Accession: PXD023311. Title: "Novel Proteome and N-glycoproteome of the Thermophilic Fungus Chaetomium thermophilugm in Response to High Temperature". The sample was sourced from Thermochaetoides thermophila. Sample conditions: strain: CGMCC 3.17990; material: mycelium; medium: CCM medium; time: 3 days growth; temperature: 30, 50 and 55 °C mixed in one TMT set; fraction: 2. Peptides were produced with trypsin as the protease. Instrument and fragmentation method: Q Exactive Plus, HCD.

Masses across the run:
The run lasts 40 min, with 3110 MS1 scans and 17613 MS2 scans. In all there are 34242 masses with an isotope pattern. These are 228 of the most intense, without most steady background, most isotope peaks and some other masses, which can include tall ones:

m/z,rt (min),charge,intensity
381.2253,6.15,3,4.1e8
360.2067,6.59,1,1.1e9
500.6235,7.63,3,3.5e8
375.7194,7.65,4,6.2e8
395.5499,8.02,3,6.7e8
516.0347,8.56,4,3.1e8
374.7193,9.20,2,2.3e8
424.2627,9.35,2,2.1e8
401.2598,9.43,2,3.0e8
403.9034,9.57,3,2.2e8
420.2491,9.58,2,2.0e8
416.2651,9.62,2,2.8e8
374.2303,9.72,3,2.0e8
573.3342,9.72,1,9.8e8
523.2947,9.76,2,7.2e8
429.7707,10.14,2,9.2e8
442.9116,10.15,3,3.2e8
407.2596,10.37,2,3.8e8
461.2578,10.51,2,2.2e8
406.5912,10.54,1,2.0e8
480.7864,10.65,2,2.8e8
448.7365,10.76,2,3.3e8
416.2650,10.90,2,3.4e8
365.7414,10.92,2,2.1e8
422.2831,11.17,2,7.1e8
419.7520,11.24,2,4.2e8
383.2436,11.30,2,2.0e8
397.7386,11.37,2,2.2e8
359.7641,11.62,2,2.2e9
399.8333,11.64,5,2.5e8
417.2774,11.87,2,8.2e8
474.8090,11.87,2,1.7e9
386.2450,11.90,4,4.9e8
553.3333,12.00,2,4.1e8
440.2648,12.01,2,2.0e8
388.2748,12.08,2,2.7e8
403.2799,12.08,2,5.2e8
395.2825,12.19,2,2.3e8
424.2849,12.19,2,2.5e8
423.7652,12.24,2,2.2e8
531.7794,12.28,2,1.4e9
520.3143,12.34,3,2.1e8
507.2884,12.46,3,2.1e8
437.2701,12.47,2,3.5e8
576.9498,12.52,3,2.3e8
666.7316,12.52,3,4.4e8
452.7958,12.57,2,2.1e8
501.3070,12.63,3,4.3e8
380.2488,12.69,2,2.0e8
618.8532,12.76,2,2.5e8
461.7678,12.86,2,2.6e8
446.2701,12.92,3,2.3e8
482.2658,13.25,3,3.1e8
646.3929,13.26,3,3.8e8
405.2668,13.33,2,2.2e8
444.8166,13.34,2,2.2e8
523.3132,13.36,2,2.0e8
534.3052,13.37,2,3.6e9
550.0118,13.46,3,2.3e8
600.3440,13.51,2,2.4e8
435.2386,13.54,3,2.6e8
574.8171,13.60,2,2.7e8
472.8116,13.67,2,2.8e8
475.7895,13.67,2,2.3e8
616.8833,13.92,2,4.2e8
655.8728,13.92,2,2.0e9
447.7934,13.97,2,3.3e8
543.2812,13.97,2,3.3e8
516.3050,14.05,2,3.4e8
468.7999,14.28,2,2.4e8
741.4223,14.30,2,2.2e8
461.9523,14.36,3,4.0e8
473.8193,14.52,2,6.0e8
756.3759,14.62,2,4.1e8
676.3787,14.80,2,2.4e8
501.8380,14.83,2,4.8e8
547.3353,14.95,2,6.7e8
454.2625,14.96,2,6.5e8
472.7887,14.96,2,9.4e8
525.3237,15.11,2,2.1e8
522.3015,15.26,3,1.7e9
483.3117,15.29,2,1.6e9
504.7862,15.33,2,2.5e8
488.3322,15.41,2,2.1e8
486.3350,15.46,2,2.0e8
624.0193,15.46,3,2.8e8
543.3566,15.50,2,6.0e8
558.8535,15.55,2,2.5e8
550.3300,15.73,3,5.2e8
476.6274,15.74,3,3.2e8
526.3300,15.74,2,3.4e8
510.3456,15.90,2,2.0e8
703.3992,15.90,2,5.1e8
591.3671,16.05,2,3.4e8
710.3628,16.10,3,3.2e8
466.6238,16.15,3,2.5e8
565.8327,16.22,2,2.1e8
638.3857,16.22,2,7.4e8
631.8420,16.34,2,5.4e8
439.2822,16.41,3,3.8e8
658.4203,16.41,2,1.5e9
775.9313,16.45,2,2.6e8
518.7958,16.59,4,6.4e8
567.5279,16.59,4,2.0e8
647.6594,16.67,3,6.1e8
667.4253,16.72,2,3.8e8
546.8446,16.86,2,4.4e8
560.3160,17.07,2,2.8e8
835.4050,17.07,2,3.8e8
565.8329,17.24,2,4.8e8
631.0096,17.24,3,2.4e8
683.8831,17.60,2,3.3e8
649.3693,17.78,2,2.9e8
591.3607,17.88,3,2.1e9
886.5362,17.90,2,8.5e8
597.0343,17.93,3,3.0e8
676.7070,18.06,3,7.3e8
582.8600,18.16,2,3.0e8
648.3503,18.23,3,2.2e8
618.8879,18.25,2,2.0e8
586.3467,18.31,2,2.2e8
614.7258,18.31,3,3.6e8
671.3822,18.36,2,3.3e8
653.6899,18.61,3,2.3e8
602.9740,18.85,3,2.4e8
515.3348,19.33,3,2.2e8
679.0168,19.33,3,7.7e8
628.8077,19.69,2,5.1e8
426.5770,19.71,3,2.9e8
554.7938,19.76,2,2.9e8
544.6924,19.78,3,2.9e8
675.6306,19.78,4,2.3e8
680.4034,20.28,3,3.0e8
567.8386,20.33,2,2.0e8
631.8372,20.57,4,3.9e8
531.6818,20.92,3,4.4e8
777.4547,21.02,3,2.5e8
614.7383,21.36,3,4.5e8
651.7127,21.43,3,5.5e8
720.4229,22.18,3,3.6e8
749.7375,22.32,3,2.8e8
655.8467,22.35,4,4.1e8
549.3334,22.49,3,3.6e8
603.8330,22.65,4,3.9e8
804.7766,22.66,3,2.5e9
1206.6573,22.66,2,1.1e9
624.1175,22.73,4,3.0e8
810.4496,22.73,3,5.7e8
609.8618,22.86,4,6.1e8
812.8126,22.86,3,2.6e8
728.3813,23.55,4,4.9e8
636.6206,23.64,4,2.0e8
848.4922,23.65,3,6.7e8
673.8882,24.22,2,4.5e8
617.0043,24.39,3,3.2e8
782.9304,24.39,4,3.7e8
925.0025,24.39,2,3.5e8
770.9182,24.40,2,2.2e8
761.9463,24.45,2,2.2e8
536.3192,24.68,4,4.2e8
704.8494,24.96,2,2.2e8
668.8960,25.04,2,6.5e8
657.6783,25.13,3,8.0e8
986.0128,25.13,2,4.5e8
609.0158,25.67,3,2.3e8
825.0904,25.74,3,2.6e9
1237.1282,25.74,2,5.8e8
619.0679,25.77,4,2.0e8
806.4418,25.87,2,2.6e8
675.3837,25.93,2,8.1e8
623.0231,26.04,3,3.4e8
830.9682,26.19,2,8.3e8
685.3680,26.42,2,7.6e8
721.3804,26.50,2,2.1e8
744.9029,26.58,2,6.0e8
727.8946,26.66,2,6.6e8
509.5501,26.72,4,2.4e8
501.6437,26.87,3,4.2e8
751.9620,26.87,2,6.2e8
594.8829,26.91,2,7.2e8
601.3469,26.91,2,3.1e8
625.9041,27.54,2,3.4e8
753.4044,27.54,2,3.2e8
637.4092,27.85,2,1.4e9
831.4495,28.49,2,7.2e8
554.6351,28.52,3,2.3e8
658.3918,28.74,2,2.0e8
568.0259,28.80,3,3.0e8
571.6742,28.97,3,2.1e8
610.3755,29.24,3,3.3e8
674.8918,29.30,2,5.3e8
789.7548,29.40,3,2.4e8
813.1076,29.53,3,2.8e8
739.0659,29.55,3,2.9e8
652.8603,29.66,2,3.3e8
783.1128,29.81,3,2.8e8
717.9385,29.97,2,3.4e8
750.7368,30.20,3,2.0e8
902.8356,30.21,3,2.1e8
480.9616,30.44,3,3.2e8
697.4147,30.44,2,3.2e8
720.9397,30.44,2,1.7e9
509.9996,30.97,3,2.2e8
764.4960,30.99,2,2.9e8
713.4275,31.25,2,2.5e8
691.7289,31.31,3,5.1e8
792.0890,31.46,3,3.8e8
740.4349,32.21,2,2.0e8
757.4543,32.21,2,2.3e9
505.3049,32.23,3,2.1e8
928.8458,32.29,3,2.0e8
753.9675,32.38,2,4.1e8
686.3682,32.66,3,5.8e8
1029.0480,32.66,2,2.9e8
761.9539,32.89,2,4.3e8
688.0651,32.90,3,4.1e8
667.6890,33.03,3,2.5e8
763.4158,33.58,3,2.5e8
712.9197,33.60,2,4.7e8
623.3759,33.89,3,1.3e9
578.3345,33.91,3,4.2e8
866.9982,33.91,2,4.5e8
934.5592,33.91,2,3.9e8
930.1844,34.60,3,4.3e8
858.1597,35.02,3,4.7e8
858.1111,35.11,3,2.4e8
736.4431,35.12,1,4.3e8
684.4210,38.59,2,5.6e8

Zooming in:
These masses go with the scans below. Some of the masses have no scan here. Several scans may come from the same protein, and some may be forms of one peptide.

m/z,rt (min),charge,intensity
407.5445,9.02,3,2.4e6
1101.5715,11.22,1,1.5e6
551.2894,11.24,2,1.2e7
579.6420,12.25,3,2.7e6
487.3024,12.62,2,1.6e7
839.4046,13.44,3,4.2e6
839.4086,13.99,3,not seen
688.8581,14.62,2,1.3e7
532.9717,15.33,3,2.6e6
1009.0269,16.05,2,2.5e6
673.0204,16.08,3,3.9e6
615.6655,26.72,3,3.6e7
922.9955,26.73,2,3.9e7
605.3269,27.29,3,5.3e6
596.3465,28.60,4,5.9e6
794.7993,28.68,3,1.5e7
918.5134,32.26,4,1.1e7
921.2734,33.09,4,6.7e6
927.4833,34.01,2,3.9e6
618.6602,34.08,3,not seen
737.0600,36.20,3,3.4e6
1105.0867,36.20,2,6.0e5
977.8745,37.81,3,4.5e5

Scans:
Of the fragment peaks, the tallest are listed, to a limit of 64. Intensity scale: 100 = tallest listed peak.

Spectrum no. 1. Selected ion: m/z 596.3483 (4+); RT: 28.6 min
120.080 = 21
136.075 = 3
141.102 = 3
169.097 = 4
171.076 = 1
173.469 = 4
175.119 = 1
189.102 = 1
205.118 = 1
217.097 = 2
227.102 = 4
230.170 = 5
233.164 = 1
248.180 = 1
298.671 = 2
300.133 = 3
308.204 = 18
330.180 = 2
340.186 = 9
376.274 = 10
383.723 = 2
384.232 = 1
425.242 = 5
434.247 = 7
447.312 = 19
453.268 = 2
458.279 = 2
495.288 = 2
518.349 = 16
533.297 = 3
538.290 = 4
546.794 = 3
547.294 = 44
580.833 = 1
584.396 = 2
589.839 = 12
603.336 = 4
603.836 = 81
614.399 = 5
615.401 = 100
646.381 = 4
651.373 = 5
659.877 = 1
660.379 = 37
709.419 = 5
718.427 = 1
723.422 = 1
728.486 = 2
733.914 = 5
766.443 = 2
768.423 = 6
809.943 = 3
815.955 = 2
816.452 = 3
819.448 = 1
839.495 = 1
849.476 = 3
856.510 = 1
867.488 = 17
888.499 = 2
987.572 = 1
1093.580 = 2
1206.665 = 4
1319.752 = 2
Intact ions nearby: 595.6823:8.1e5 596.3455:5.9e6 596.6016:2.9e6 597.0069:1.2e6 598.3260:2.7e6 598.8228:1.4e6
What each peak is: 376.274 y1, 447.312 y2, 518.349 y3, 615.401 y4, 308.204 y4 2+, 728.486 y5, 495.288 b3, 298.671 b4 2+, 709.419 b5, 766.443 b6, 383.723 b6 2+, 867.488 b7, 434.247 b7 2+, 1093.580 b9, 547.294 b9 2+, 1206.665 b10, 603.836 b10 2+, 1319.752 b11, 660.379 b11 2+, 733.914 b12 2+, 849.476 b7-H2O, 425.242 b7-H2O 2+, 538.290 b9-H2O 2+, 651.373 b11-H2O 2+, 768.423 b13-H2O 2+, 839.495 a7, 141.102 int PA-CO, 169.097 int PA, 227.102 int PE, 340.186 int PEL, 453.268 int PELL, 120.080 F immonium, 230.170 tag ion
Likeliest peptide: (tmt)-AGHTIGTPELLFSTIPAAK(tmt) (prob. 0.99)
Source protein: methionine--tRNA ligase (CTHT_0026690, G0S6M0, Chaetomium thermophilum)

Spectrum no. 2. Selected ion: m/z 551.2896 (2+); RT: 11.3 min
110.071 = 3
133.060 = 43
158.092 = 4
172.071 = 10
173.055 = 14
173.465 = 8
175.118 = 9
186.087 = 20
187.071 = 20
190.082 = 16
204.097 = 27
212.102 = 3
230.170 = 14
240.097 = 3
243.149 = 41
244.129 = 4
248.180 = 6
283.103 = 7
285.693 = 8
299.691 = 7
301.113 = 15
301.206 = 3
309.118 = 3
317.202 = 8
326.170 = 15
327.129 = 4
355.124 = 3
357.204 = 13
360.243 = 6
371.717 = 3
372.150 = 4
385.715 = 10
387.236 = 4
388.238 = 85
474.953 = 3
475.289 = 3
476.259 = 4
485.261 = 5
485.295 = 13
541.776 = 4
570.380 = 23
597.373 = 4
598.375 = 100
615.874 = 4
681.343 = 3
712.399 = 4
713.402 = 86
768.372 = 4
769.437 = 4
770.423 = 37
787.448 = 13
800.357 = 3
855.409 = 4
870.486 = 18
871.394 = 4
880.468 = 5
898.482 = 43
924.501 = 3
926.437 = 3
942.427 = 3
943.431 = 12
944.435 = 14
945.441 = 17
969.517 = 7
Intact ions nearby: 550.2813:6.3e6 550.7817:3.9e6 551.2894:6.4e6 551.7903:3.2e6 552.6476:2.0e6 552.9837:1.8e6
What each peak is: 133.060 y1, 204.097 y2, 317.202 b1, 388.238 b2, 485.295 b3, 598.375 b4, 713.402 b5, 770.423 b6, 898.482 b7, 969.517 b8, 186.087 y2-H2O, 187.071 y2-NH3, 372.150 y4-NH3, 880.468 b7-H2O, 360.243 a2, 570.380 a4, 870.486 a7, 173.055 int DG, 301.113 int DGQ, 326.170 int PID, 230.170 tag ion
Likeliest peptide: (tmt)-SAPIDGQAN (prob. 0.99)
Source protein: methionine--tRNA ligase (CTHT_0026690, G0S6M0, Chaetomium thermophilum)

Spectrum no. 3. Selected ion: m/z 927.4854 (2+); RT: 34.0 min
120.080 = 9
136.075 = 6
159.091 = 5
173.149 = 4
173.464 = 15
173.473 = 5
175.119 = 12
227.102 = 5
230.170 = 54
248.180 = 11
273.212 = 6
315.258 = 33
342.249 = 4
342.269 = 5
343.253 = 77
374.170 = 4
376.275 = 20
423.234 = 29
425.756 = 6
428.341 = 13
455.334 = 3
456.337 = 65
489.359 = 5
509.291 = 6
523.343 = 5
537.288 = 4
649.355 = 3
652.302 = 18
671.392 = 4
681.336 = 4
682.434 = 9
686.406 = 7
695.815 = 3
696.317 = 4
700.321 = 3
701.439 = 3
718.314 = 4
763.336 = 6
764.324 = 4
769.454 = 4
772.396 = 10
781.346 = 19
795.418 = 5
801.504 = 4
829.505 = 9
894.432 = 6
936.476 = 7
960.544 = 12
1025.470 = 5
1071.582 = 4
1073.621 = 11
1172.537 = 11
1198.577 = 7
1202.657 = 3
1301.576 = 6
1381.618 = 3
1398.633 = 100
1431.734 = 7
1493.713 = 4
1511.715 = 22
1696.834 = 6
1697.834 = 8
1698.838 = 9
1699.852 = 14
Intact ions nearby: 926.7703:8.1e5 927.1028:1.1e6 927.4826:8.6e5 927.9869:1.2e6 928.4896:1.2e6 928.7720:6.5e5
What each peak is: 175.119 y1, 423.234 y3, 652.302 y6, 781.346 y7, 894.432 y8, 1025.470 y9, 1172.537 y10, 1301.576 y11, 1398.633 y12, 1511.715 y13, 343.253 b1, 456.337 b2, 682.434 b4, 829.505 b5, 960.544 b6, 1073.621 b7, 1202.657 b8, 1431.734 b11, 763.336 y7-H2O, 764.324 y7-NH3, 1381.618 y12-NH3, 1493.713 y13-H2O, 315.258 a1, 428.341 a2, 801.504 a5, 227.102 int PE, 374.170 int PEF, 120.080 F immonium, 230.170 tag ion
Likeliest peptide: (tmt)-IIPEFMLQ(deam)GGDFTR (prob. 0.99)
Source protein: Peptidyl-prolyl cis-trans isomerase (CTHT_0055370, G0SBZ8, Chaetomium thermophilum)

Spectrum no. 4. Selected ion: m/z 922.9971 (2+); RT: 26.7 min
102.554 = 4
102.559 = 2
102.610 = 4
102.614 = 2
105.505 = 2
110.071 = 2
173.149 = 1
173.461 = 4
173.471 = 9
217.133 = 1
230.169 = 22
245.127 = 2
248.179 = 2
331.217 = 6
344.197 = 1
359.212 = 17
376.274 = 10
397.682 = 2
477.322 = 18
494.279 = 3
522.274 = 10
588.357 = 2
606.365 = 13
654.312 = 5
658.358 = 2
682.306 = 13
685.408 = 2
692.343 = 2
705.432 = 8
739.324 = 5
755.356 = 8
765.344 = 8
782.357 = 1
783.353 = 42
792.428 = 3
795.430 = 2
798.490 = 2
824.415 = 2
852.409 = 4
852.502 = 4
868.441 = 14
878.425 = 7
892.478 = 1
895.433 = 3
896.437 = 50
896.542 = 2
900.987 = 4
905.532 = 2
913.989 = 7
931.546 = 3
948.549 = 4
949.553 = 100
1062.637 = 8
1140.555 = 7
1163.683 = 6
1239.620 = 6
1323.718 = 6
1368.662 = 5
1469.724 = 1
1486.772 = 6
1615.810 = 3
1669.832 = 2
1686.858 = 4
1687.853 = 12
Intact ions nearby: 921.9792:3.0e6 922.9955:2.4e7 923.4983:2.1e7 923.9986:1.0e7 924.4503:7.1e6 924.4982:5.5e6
What each peak is: 376.274 y1, 477.322 y2, 606.365 y3, 705.432 y4, 852.502 y5, 949.553 y6, 1062.637 y7, 1163.683 y8, 1323.718 y9, 1486.772 y10, 359.212 b1, 522.274 b2, 682.306 b3, 783.353 b4, 896.437 b5, 1140.555 b7, 1239.620 b8, 1368.662 b9, 1469.724 b10, 588.357 y3-H2O, 931.546 y6-H2O, 765.344 b4-H2O, 878.425 b5-H2O, 331.217 a1, 494.279 a2, 654.312 a3, 755.356 a4, 868.441 a5, 913.989 precursor-H2O 2+, 217.133 int PF-CO, 245.127 int PF, 344.197 int PFV, 230.169 tag ion
Likeliest peptide: (tmt)-EYC(cam)TIPFVETK(tmt) (prob. 0.99)
Source protein: Peptide hydrolase (CTHT_0036100, G0S799, Chaetomium thermophilum)

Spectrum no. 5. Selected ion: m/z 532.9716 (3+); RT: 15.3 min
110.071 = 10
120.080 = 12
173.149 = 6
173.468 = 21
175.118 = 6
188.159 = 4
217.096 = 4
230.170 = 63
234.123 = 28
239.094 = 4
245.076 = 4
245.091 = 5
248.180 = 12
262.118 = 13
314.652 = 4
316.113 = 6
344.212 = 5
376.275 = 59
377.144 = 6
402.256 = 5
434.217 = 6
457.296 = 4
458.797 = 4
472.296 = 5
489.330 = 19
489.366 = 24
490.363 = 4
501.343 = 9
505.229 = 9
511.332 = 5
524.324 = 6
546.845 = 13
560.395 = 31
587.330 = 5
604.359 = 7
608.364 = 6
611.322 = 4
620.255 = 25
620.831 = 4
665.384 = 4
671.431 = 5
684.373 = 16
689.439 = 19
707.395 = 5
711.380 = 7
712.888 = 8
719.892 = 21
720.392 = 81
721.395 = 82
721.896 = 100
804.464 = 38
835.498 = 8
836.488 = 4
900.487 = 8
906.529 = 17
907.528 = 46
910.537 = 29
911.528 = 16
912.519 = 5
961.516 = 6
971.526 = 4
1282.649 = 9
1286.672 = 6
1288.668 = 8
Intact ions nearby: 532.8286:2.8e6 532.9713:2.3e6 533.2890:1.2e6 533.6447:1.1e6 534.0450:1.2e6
What each peak is: 376.275 y1, 489.330 y4 2+, 546.845 y5 2+, 604.359 y6 2+, 505.229 b2, 620.255 b3, 611.322 b6 2+, 230.170 tag ion
Likeliest peptide: (tmt)-C(cam)DDMLK(tmt)K(tmt) (prob. 0.85); else other (prob. 0.15)
Source protein: DM2 domain-containing protein (CTHT_0007300, G0RYN3, Chaetomium thermophilum)

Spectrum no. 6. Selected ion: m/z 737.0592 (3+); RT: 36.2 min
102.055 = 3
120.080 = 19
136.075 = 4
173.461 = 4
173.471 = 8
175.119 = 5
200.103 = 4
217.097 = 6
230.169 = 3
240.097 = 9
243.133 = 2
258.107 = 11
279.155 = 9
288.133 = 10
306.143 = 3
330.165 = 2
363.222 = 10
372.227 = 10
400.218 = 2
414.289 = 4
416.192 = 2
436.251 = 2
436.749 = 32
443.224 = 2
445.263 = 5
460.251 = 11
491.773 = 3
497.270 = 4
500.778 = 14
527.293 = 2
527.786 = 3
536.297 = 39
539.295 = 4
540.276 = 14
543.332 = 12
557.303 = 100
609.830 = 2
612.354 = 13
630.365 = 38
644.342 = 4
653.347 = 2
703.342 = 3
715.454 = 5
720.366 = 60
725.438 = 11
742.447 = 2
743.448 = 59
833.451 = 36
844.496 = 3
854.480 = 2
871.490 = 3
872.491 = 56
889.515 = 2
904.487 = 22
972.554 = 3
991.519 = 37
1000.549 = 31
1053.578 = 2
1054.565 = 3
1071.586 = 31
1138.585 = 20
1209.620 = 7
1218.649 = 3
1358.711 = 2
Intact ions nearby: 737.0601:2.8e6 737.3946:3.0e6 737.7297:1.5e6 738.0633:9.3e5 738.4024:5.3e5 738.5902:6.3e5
What each peak is: 175.119 y1, 460.251 y4, 557.303 y5, 279.155 y5 2+, 720.366 y6, 833.451 y7, 904.487 y8, 991.519 y9, 1138.585 y10, 1209.620 y11, 414.289 b2, 543.332 b3, 630.365 b4, 743.448 b5, 872.491 b6, 1000.549 b7, 1071.586 b8, 1218.649 b9, 443.224 y4-NH3, 539.295 y5-H2O, 540.276 y5-NH3, 703.342 y6-NH3, 612.354 b4-H2O, 725.438 b5-H2O, 854.480 b6-H2O, 1053.578 b8-H2O, 1054.565 b8-NH3, 1358.711 b11-H2O, 715.454 a5, 844.496 a6, 972.554 a7, 200.103 int QA, 240.097 int EQ-H2O, 243.133 int LE, 258.107 int EQ, 288.133 int AFS-H2O, 306.143 int AFS, 330.165 int LES, 102.055 E immonium, 120.080 F immonium, 136.075 Y immonium, 230.169 tag ion
Likeliest peptide: (tmt)-ALESLEQAFSALYPPSTR (prob. 0.99)
Source protein: 3-phytase (CTHT_0069970, G0SHG8, Chaetomium thermophilum)

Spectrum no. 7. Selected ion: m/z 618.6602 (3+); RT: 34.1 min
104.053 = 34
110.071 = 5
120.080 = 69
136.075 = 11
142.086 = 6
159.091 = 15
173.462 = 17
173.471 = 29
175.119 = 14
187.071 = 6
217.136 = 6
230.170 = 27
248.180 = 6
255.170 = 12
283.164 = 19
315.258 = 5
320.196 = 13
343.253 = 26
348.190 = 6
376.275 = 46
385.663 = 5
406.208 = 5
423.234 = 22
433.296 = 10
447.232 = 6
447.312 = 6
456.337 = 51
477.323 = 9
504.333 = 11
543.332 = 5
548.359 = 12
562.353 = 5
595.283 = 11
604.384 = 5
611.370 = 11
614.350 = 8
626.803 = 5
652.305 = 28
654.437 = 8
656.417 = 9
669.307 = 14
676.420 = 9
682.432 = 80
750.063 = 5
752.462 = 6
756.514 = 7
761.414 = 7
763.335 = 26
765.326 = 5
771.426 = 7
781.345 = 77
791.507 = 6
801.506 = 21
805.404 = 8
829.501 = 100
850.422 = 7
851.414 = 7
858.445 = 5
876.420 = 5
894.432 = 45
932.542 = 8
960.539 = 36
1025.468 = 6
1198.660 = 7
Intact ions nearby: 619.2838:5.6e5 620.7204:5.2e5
The same neutral mass as scan 3, at another charge and at about the same time. The peaks in common include scan 3's b5, b6, y1, y3, y6, y7, y8 and y9.
What each peak is: 175.119 y1, 423.234 y3, 595.283 y5, 652.305 y6, 781.345 y7, 894.432 y8, 1025.468 y9, 343.253 b1, 456.337 b2, 682.432 b4, 829.501 b5, 960.539 b6, 406.208 y3-NH3, 763.335 y7-H2O, 876.420 y8-H2O, 315.258 a1, 654.437 a4, 801.506 a5, 932.542 a6, 187.071 int Q(deam)G, 104.053 M immonium, 120.080 F immonium, 230.170 tag ion
Likeliest peptide: (tmt)-IIPEFMLQ(deam)GGDFTR (prob. 0.99)
Source protein: Peptidyl-prolyl cis-trans isomerase (CTHT_0055370, G0SBZ8, Chaetomium thermophilum)

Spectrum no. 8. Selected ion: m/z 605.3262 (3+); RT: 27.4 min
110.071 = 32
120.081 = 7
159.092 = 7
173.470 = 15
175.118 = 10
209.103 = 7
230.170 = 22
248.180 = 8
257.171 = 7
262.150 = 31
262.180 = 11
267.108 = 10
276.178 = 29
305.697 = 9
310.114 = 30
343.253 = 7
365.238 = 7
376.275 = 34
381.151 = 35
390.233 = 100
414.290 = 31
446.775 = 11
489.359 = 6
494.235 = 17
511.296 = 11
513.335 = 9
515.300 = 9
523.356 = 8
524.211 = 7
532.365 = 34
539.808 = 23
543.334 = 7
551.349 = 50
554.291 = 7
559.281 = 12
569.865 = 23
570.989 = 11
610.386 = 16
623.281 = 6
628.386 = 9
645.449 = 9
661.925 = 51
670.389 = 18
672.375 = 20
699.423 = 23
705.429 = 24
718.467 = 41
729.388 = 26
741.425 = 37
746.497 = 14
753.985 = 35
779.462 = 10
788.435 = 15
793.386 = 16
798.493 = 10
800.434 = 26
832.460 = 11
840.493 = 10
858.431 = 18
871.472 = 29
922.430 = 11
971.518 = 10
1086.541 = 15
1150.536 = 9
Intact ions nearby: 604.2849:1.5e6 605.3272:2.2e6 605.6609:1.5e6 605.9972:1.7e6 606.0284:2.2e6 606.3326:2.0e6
What each peak is: 175.118 y1, 262.150 y2, 524.211 y4, 623.281 y5, 793.386 y7, 922.430 y8, 1150.536 y10, 343.253 b1, 414.290 b2, 551.349 b3, 276.178 b3 2+, 779.462 b5, 390.233 b5 2+, 446.775 b6 2+, 511.296 b7 2+, 539.808 b8 2+, 559.281 y5-CH4SO, 729.388 y7-CH4SO, 858.431 y8-CH4SO, 971.518 y9-CH4SO, 1086.541 y10-CH4SO, 523.356 a3, 110.071 H immonium, 230.170 tag ion
Likeliest peptide: (tmt)-LAHIDLEGLVM(ox)DSR (prob. 0.99)
Source protein: Argininosuccinate synthase (CTHT_0016030, G0S254, Chaetomium thermophilum)

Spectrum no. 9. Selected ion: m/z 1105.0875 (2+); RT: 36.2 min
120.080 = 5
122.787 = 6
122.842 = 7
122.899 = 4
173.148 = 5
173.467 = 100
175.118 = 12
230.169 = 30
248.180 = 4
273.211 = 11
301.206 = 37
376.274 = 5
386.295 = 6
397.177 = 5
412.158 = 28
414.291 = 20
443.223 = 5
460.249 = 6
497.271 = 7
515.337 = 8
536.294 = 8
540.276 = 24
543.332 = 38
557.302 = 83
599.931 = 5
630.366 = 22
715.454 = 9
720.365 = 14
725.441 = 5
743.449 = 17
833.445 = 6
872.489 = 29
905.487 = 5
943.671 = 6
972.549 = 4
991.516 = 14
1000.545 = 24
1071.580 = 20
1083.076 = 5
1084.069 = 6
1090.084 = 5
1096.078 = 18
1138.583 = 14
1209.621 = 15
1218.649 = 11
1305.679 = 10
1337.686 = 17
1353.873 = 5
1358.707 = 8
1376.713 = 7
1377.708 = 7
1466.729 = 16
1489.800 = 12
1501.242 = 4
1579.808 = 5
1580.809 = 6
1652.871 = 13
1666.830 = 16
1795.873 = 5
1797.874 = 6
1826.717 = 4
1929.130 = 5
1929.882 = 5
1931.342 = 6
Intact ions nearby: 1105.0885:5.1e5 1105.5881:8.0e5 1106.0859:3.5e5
The same neutral mass as scan 6, in a different charge state and at about the same time. Shared peaks include that scan's y1, y4, y5, y6, y7, y9, y10 and y11.
What each peak is: 175.118 y1, 460.249 y4, 557.302 y5, 720.365 y6, 833.445 y7, 991.516 y9, 1138.583 y10, 1209.621 y11, 1337.686 y12, 1466.729 y13, 1579.808 y14, 1666.830 y15, 1795.873 y16, 301.206 b1, 414.291 b2, 543.332 b3, 630.366 b4, 743.449 b5, 872.489 b6, 1000.545 b7, 1071.580 b8, 1218.649 b9, 1305.679 b10, 1376.713 b11, 1489.800 b12, 1652.871 b13, 443.223 y4-NH3, 540.276 y5-NH3, 725.441 b5-H2O, 1358.707 b11-H2O, 273.211 a1, 386.295 a2, 515.337 a3, 715.454 a5, 972.549 a7, 1096.078 precursor-H2O 2+, 120.080 F immonium, 230.169 tag ion, 1377.708 b11 M+1, 1580.809 y14 M+1
Likeliest peptide: (tmt)-ALESLEQAFSALYPPSTR (prob. 0.99)
Source protein: 3-phytase (CTHT_0069970, G0SHG8, Chaetomium thermophilum)

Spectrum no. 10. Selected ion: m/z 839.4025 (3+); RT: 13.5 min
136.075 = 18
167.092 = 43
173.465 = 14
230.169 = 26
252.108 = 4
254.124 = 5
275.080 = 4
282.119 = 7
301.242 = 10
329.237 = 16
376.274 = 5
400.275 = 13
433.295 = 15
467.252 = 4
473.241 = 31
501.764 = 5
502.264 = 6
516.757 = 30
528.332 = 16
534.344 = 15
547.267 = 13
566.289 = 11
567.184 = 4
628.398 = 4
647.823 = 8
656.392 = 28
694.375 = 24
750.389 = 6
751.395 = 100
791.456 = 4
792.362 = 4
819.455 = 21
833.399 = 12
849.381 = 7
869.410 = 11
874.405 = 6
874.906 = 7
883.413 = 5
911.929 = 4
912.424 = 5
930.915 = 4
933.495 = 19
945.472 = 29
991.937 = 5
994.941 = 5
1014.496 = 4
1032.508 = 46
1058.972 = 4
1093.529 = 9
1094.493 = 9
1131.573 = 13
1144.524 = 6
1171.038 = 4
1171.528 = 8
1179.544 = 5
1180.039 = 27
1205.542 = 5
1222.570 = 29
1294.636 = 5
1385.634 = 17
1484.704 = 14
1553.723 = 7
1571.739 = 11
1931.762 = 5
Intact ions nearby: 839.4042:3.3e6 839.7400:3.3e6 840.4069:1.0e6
What each peak is: 376.274 y1, 433.295 y2, 534.344 y3, 694.375 y4, 751.395 y5, 945.472 y6, 473.241 y6 2+, 1032.508 y7, 516.757 y7 2+, 1131.573 y8, 566.289 y8 2+, 1294.636 y9, 647.823 y9 2+, 792.362 y11 2+, 849.381 y12 2+, 930.915 y13 2+, 994.941 y14 2+, 1058.972 y15 2+, 1094.493 y16 2+, 329.237 b1, 400.275 b2, 528.332 b3, 656.392 b4, 819.455 b5, 933.495 b6, 1093.529 b7, 1222.570 b8, 1385.634 b9, 1484.704 b10, 1571.739 b11, 883.413 b12 2+, 911.929 b13 2+, 991.937 b14 2+, 1014.496 y7-H2O, 1205.542 b8-NH3, 1553.723 b11-H2O, 874.405 b12-H2O 2+, 874.906 b12-NH3 2+, 301.242 a1, 628.398 a4, 791.456 a5, 833.399 precursor-H2O 3+, 252.108 int H(cam)G, 254.124 int SH(cam)-CO, 275.080 int NC(cam), 282.119 int SH(cam), 567.184 int YNC(cam)E, 136.075 Y immonium, 230.169 tag ion, 912.424 b13 2+ M+1
Likeliest peptide: (tmt)-VAQQYNC(cam)EYVSH(cam)GC(cam)TGK(tmt) (prob. 0.90)
Source protein: Argininosuccinate synthase (CTHT_0016030, G0S254, Chaetomium thermophilum)

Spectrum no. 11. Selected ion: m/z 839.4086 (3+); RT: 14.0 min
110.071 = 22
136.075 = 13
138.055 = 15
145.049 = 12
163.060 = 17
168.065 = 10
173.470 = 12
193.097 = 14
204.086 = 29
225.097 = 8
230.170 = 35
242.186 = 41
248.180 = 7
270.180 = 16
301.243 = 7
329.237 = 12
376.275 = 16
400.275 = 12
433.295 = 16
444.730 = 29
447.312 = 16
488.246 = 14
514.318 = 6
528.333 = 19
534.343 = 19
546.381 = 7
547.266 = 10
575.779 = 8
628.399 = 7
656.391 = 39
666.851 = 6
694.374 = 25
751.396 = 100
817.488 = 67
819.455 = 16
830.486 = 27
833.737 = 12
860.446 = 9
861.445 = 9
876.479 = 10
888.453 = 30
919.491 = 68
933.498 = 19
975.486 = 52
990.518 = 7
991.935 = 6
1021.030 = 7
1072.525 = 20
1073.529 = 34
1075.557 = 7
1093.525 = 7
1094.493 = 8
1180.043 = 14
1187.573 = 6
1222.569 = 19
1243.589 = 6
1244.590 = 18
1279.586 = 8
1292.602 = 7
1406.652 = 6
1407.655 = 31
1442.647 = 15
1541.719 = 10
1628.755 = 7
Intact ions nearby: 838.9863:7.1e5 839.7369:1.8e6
Same precursor as scan 10. A modification may sit on another residue here, which would move the fragments between the two sites. Shared peaks include that scan's b7, b14 2+, y1, y2, y3, y4, y5 and y16 2+.
What each peak is: 376.275 y1, 433.295 y2, 534.343 y3, 694.374 y4, 751.396 y5, 888.453 y6, 444.730 y6 2+, 975.486 y7, 488.246 y7 2+, 1094.493 y16 2+, 329.237 b1, 400.275 b2, 528.333 b3, 656.391 b4, 819.455 b5, 933.498 b6, 1093.525 b7, 1279.586 b8, 1442.647 b9, 1541.719 b10, 1628.755 b11, 991.935 b14 2+, 1406.652 y10-NH3, 301.243 a1, 628.399 a4, 833.737 precursor-NH3 3+, 225.097 int SH, 110.071 H immonium, 136.075 Y immonium, 230.170 tag ion
Likeliest peptide: (tmt)-VAQQYNC(cam)E(cam)YVSHGC(cam)TGK(tmt) (prob. 0.70); else other (prob. 0.30)
Source protein: Argininosuccinate synthase (CTHT_0016030, G0S254, Chaetomium thermophilum), if the peptide is right

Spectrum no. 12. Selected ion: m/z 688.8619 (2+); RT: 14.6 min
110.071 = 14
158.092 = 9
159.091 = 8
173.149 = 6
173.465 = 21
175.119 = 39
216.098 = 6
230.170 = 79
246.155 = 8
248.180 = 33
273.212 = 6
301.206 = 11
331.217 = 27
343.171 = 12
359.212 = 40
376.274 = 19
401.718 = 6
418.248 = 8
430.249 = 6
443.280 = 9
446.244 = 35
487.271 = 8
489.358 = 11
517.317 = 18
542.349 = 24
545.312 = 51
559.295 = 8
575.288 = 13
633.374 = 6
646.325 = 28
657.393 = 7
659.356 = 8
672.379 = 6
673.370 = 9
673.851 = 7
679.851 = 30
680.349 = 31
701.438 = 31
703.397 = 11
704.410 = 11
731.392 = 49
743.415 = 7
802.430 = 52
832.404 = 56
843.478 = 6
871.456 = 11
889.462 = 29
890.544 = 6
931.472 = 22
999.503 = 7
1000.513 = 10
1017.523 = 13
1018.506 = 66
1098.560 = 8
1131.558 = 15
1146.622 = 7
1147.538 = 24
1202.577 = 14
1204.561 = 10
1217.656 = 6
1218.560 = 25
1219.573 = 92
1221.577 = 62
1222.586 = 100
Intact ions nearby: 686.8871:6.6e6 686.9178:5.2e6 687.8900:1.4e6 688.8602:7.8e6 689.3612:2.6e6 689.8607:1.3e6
What each peak is: 175.119 y1, 246.155 y2, 575.288 y5, 646.325 y6, 832.404 y7, 931.472 y8, 1018.506 y9, 359.212 b1, 446.244 b2, 545.312 b3, 731.392 b4, 802.430 b5, 889.462 b6, 1017.523 b7, 1131.558 b8, 158.092 y1-NH3, 343.171 y3-NH3, 871.456 b6-H2O, 999.503 b7-H2O, 331.217 a1, 418.248 a2, 517.317 a3, 703.397 a4, 679.851 precursor-H2O 2+, 680.349 precursor-NH3 2+, 216.098 int SQ, 159.091 W immonium, 230.170 tag ion
Likeliest peptide: (tmt)-ESVWASQNAR (prob. 0.90)
Source protein: DM2 domain-containing protein (CTHT_0007300, G0RYN3, Chaetomium thermophilum)

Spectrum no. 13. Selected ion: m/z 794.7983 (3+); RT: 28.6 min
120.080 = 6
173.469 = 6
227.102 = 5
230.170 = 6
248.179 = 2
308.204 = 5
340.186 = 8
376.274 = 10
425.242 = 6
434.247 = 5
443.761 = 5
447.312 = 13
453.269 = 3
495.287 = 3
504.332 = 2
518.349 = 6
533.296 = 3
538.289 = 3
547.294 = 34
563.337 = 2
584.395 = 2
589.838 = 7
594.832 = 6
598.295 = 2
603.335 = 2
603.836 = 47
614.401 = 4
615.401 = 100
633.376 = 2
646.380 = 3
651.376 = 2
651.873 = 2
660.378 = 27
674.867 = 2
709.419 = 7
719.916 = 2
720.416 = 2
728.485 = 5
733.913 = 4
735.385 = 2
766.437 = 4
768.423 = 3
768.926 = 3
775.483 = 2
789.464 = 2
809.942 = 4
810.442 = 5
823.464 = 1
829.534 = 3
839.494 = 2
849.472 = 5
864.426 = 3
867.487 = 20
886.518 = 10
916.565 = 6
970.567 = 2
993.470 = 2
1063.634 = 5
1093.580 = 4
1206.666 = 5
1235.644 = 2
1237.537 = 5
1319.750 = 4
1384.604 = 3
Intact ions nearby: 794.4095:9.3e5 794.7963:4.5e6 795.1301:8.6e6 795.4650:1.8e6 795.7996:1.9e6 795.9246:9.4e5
Same neutral mass as scan 1, at another charge and at about the same time. Shared peaks include scan 1's b11 2+, b12 2+, y1, y2, y3, y4, y4 2+ and y5.
What each peak is: 376.274 y1, 447.312 y2, 518.349 y3, 615.401 y4, 308.204 y4 2+, 728.485 y5, 829.534 y6, 916.565 y7, 1063.634 y8, 495.287 b3, 709.419 b5, 766.437 b6, 867.487 b7, 434.247 b7 2+, 1093.580 b9, 547.294 b9 2+, 1206.666 b10, 603.836 b10 2+, 1319.750 b11, 660.378 b11 2+, 733.913 b12 2+, 849.472 b7-H2O, 425.242 b7-H2O 2+, 538.289 b9-H2O 2+, 594.832 b10-H2O 2+, 651.376 b11-H2O 2+, 768.423 b13-H2O 2+, 839.494 a7, 227.102 int PE, 340.186 int PEL, 453.269 int PELL, 120.080 F immonium, 230.170 tag ion, 651.873 b11-H2O 2+ M+1, 768.926 b13-H2O 2+ M+1
Likeliest peptide: (tmt)-AGHTIGTPELLFSTIPAAK(tmt) (prob. 0.99)
Source protein: methionine--tRNA ligase (CTHT_0026690, G0S6M0, Chaetomium thermophilum)

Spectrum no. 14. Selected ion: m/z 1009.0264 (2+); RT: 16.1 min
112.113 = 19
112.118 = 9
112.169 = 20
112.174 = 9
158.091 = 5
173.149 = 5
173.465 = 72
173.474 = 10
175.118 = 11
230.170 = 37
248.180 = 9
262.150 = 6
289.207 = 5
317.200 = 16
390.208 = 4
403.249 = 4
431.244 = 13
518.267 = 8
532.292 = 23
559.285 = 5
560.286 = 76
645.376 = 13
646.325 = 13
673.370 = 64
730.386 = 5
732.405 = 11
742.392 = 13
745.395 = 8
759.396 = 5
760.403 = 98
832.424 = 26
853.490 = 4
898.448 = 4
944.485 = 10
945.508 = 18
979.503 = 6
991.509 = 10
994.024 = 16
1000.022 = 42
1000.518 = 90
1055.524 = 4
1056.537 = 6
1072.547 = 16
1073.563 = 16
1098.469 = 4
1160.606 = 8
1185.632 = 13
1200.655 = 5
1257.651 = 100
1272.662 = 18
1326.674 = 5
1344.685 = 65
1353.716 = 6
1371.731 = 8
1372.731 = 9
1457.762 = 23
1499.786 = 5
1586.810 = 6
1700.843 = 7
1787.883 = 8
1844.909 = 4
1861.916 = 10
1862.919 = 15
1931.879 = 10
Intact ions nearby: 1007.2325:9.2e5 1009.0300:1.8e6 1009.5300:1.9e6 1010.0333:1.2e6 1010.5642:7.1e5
What each peak is: 175.118 y1, 262.150 y2, 390.208 y3, 518.267 y4, 646.325 y5, 745.395 y6, 832.424 y7, 945.508 y8, 1073.563 y9, 1160.606 y10, 1257.651 y11, 1344.685 y12, 1457.762 y13, 1586.810 y14, 1700.843 y15, 317.200 b1, 431.244 b2, 560.286 b3, 673.370 b4, 760.403 b5, 944.485 b7, 1072.547 b8, 1185.632 b9, 1272.662 b10, 1371.731 b11, 1499.786 b12, 158.091 y1-NH3, 1056.537 y9-NH3, 1326.674 y12-H2O, 742.392 b5-H2O, 1055.524 b8-NH3, 1353.716 b11-H2O, 289.207 a1, 403.249 a2, 532.292 a3, 645.376 a4, 732.405 a5, 1000.022 precursor-H2O 2+, 1000.518 precursor-NH3 2+, 230.170 tag ion, 1372.731 b11 M+1
Likeliest peptide: (tmt)-SNELSPSQLSVQQQSR (prob. 0.99)
Source protein: 3-phytase (CTHT_0069970, G0SHG8, Chaetomium thermophilum)

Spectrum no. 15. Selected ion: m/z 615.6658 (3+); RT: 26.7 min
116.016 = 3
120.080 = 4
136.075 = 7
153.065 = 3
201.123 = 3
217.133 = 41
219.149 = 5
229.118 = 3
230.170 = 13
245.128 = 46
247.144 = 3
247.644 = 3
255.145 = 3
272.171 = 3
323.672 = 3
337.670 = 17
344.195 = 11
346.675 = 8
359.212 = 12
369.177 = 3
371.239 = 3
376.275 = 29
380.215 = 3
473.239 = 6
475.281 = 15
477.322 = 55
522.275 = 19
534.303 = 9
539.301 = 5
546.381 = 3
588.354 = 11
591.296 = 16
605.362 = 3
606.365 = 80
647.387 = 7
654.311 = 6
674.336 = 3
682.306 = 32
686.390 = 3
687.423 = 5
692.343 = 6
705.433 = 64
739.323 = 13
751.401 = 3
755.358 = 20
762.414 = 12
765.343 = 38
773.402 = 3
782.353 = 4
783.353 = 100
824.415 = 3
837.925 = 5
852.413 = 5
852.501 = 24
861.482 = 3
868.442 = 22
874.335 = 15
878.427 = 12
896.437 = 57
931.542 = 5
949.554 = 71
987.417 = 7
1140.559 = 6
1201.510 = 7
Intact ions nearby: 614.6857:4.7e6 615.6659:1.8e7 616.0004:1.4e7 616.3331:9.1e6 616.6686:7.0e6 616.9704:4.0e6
Same neutral mass as scan 4, in a different charge state and at about the same time. Recurring here: that scan's b5, b7, y1, y2, y3, y4, y5 and y6.
What each peak is: 376.275 y1, 477.322 y2, 606.365 y3, 705.433 y4, 852.501 y5, 949.554 y6, 475.281 y6 2+, 359.212 b1, 522.275 b2, 682.306 b3, 783.353 b4, 896.437 b5, 1140.559 b7, 588.354 y3-H2O, 687.423 y4-H2O, 931.542 y6-H2O, 765.343 b4-H2O, 878.427 b5-H2O, 654.311 a3, 755.358 a4, 868.442 a5, 201.123 int VE-CO, 217.133 int PF-CO, 219.149 int FV-CO, 229.118 int VE, 245.128 int PF, 247.144 int FV, 344.195 int PFV, 473.239 int PFVE, 120.080 F immonium, 136.075 Y immonium, 230.170 tag ion
Likeliest peptide: (tmt)-EYC(cam)TIPFVETK(tmt) (prob. 0.99)
Source protein: Peptide hydrolase (CTHT_0036100, G0S799, Chaetomium thermophilum)

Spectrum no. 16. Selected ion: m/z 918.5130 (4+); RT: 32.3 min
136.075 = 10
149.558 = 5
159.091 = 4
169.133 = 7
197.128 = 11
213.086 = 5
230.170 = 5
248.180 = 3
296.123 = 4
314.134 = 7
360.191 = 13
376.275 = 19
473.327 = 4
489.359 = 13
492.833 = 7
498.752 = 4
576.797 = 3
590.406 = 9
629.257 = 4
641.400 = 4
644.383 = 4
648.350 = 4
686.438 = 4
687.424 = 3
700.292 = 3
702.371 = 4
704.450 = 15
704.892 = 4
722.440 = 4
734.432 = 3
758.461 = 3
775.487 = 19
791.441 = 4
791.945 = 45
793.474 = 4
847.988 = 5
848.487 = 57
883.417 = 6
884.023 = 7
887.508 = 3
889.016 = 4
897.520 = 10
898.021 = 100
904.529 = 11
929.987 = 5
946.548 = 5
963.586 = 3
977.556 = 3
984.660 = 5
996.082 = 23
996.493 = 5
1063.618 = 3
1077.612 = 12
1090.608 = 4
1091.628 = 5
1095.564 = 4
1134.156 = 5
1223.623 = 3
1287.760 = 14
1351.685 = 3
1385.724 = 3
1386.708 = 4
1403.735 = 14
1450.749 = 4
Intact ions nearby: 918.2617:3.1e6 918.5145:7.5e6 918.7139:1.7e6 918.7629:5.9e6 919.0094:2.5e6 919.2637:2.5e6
What each peak is: 376.275 y1, 489.359 y2, 590.406 y3, 704.450 y4, 775.487 y5, 904.529 y6, 1090.608 y7, 1403.735 y10, 702.371 y10 2+, 984.660 b5, 492.833 b5 2+, 641.400 b8 2+, 734.432 b10 2+, 791.945 b11 2+, 848.487 b12 2+, 898.021 b13 2+, 946.548 b14 2+, 996.082 b15 2+, 1077.612 b16 2+, 1134.156 b17 2+, 686.438 y4-H2O, 687.424 y4-NH3, 758.461 y5-NH3, 887.508 y6-NH3, 1385.724 y10-H2O, 1386.708 y10-NH3, 929.987 y14-NH3 2+, 889.016 b13-H2O 2+, 169.133 int VP-CO, 197.128 int VP, 213.086 int PD, 296.123 int PDT-H2O, 314.134 int PDT, 360.191 int PVY, 629.257 int PDTWE, 700.292 int PDTWEA, 136.075 Y immonium, 159.091 W immonium, 230.170 tag ion
Likeliest peptide: (tmt)-QVGLK(tmt)PAEGEDLVPVYIPDTWEANTLK(tmt) with an M+1 precursor (prob. 0.99)
Source protein: methionine--tRNA ligase (CTHT_0026690, G0S6M0, Chaetomium thermophilum)

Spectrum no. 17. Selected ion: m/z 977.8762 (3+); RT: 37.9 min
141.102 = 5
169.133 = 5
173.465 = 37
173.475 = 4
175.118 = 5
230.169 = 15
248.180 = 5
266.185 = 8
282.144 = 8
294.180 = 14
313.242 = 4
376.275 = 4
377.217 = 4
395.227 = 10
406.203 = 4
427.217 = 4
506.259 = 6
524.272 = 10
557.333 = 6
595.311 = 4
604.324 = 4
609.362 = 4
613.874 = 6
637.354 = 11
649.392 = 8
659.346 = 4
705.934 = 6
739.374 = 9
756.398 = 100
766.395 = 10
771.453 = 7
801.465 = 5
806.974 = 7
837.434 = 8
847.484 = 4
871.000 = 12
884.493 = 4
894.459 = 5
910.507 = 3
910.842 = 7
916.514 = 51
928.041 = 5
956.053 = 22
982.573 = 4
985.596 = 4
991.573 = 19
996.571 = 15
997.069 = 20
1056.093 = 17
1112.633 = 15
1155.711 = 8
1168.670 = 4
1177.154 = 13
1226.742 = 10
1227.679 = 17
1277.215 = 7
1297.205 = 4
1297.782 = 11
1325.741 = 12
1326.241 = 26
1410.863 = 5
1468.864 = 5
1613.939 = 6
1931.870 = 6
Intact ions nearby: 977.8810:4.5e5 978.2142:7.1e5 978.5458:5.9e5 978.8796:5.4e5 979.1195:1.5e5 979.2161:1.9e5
What each peak is: 175.118 y1, 406.203 y4, 659.346 y7, 756.398 y8, 557.333 y9 2+, 1226.742 y10, 613.874 y10 2+, 1297.782 y11, 649.392 y11 2+, 1410.863 y12, 705.934 y12 2+, 771.453 y13 2+, 806.974 y14 2+, 871.000 y15 2+, 956.053 y17 2+, 991.573 y18 2+, 1056.093 y19 2+, 1112.633 y20 2+, 1177.154 y21 2+, 1227.679 y22 2+, 1277.215 y23 2+, 1325.741 y24 2+, 916.514 y25 3+, 282.144 b3, 739.374 y8-NH3, 982.573 y18-H2O 2+, 294.180 int PPV, 395.227 int PPVT, 427.217 int PVTE, 524.272 int PPVTE, 637.354 int PPVTEL, 230.169 tag ion, 1326.241 y24 2+ M+1
Likeliest peptide: (ac)-AAPPVTELEAGLQAMLALK(tmt)PPGVSGSR (prob. 0.99)
Source protein: RNA binding protein (CTHT_0008540, G0S030, Chaetomium thermophilum)

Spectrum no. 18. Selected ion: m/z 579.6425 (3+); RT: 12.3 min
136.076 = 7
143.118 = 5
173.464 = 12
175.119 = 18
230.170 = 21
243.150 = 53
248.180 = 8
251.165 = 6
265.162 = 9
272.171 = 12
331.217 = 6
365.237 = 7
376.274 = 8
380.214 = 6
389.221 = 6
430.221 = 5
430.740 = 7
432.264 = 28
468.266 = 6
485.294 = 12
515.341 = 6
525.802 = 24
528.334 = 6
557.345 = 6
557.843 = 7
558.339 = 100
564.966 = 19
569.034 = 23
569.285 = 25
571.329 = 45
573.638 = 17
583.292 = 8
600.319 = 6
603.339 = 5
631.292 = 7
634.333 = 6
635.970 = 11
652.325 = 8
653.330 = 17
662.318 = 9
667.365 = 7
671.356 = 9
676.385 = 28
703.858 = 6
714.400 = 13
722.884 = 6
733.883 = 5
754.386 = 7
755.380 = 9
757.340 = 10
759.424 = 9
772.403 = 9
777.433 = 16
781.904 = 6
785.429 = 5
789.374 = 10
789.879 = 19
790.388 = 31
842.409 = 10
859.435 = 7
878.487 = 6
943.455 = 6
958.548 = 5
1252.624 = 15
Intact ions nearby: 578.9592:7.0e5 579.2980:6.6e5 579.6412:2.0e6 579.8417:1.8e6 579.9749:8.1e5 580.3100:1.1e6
What each peak is: 175.119 y1, 272.171 y2, 485.294 y4, 243.150 y4 2+, 600.319 y5, 671.356 y6, 772.403 y7, 859.435 y8, 430.221 y8 2+, 653.330 y12 2+, 703.858 y13 2+, 331.217 b1, 432.264 b2, 676.385 b4, 777.433 b5, 878.487 b6, 1252.624 b10, 781.904 b13 2+, 468.266 y4-NH3, 583.292 y5-NH3, 755.380 y7-NH3, 842.409 y8-NH3, 943.455 y9-NH3, 759.424 b5-H2O, 573.638 precursor-H2O 3+, 230.170 tag ion
Likeliest peptide: (tmt)-TTPFTTSTAN(deam)GRPR (prob. 0.99)
Source protein: Pantothenate kinase-like protein (CTHT_0014340, G0S1P5, Chaetomium thermophilum)

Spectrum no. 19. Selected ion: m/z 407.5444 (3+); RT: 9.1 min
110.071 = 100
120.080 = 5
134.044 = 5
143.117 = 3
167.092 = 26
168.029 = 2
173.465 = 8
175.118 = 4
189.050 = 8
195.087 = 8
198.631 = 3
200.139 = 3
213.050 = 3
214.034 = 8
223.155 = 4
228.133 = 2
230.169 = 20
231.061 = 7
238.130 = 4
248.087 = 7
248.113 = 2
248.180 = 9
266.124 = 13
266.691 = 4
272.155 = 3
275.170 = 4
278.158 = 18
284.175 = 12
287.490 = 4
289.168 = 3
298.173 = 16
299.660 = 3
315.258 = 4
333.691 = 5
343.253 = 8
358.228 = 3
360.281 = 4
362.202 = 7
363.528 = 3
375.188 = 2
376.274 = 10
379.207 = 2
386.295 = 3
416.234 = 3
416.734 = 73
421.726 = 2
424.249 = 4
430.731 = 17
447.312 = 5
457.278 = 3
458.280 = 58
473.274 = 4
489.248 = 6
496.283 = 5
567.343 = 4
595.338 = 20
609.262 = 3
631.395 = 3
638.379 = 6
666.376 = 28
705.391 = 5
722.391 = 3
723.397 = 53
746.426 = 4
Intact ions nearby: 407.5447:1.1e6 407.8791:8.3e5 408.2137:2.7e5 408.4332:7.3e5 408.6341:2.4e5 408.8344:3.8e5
What each peak is: 134.044 y1, 248.087 y2, 343.253 b1, 458.280 b2, 595.338 b3, 298.173 b3 2+, 666.376 b4, 333.691 b4 2+, 723.397 b5, 362.202 b5 2+, 430.731 b6 2+, 231.061 y2-NH3, 609.262 y6-NH3, 289.168 b3-H2O 2+, 705.391 b5-H2O, 421.726 b6-H2O 2+, 315.258 a1, 567.343 a3, 638.379 a4, 167.092 int GH-CO, 195.087 int GH, 200.139 int IN-CO, 228.133 int IN, 266.124 int HAG, 379.207 int AGHI, 110.071 H immonium, 230.169 tag ion
Likeliest peptide: (tmt)-IDHAGHIND (prob. 0.99)
Source protein: Alkaline phosphatase (CTHT_0027060, G0S6W0, Chaetomium thermophilum)

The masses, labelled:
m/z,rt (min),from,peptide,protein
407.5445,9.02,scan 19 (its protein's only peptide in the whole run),(tmt)-IDHAGHIND,Alkaline phosphatase (G0S6W0) (rests on one peptide)
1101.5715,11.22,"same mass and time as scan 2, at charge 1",(tmt)-SAPIDGQAN,methionine--tRNA ligase (G0S6M0)
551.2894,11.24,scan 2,(tmt)-SAPIDGQAN,methionine--tRNA ligase (G0S6M0)
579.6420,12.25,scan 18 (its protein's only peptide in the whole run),(tmt)-TTPFTTSTAN(deam)GRPR,Pantothenate kinase-like protein (G0S1P5) (rests on one peptide)
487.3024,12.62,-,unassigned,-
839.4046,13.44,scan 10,(tmt)-VAQQYNC(cam)EYVSH(cam)GC(cam)TGK(tmt),Argininosuccinate synthase (G0S254)
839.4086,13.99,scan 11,(tmt)-VAQQYNC(cam)E(cam)YVSHGC(cam)TGK(tmt) (uncertain),"Argininosuccinate synthase (G0S254), if the peptide is right"
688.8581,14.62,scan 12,(tmt)-ESVWASQNAR,DM2 domain-containing protein (G0RYN3)
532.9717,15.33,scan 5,(tmt)-C(cam)DDMLK(tmt)K(tmt),DM2 domain-containing protein (G0RYN3)
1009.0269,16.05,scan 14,(tmt)-SNELSPSQLSVQQQSR,3-phytase (G0SHG8)
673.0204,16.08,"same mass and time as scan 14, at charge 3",(tmt)-SNELSPSQLSVQQQSR,3-phytase (G0SHG8)
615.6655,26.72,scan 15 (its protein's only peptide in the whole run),(tmt)-EYC(cam)TIPFVETK(tmt),Peptide hydrolase (G0S799) (rests on one peptide)
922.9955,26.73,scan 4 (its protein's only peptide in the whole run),(tmt)-EYC(cam)TIPFVETK(tmt),Peptide hydrolase (G0S799) (rests on one peptide)
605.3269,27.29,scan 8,(tmt)-LAHIDLEGLVM(ox)DSR,Argininosuccinate synthase (G0S254)
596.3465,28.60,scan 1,(tmt)-AGHTIGTPELLFSTIPAAK(tmt),methionine--tRNA ligase (G0S6M0)
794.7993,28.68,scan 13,(tmt)-AGHTIGTPELLFSTIPAAK(tmt),methionine--tRNA ligase (G0S6M0)
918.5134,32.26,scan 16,(tmt)-QVGLK(tmt)PAEGEDLVPVYIPDTWEANTLK(tmt) with an M+1 precursor,methionine--tRNA ligase (G0S6M0)
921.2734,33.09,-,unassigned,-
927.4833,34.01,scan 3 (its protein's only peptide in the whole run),(tmt)-IIPEFMLQ(deam)GGDFTR,Peptidyl-prolyl cis-trans isomerase (G0SBZ8) (rests on one peptide)
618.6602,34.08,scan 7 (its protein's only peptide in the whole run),(tmt)-IIPEFMLQ(deam)GGDFTR,Peptidyl-prolyl cis-trans isomerase (G0SBZ8) (rests on one peptide)
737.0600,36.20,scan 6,(tmt)-ALESLEQAFSALYPPSTR,3-phytase (G0SHG8)
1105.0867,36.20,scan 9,(tmt)-ALESLEQAFSALYPPSTR,3-phytase (G0SHG8)
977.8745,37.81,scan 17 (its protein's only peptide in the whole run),(ac)-AAPPVTELEAGLQAMLALK(tmt)PPGVSGSR,RNA binding protein (G0S030) (rests on one peptide)

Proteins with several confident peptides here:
- Scans 1, 2, 13 and 16: 3 peptides of methionine--tRNA ligase (CTHT_0026690, G0S6M0, Chaetomium thermophilum). These scans cover residues 546-591 and 668-676 of its 676 residues.
- Scans 5 and 12: 2 peptides of DM2 domain-containing protein (CTHT_0007300, G0RYN3, Chaetomium thermophilum). These scans cover residues 341-347 and 515-524 of its 539 residues.
- Scans 6, 9 and 14: 2 peptides of 3-phytase (CTHT_0069970, G0SHG8, Chaetomium thermophilum). These scans cover residues 160-177 and 379-394 of its 502 residues.
- Scans 8 and 10: 2 peptides of Argininosuccinate synthase (CTHT_0016030, G0S254, Chaetomium thermophilum). These scans cover residues 130-146 and 315-328 of its 981 residues. Scan 11 may belong here too.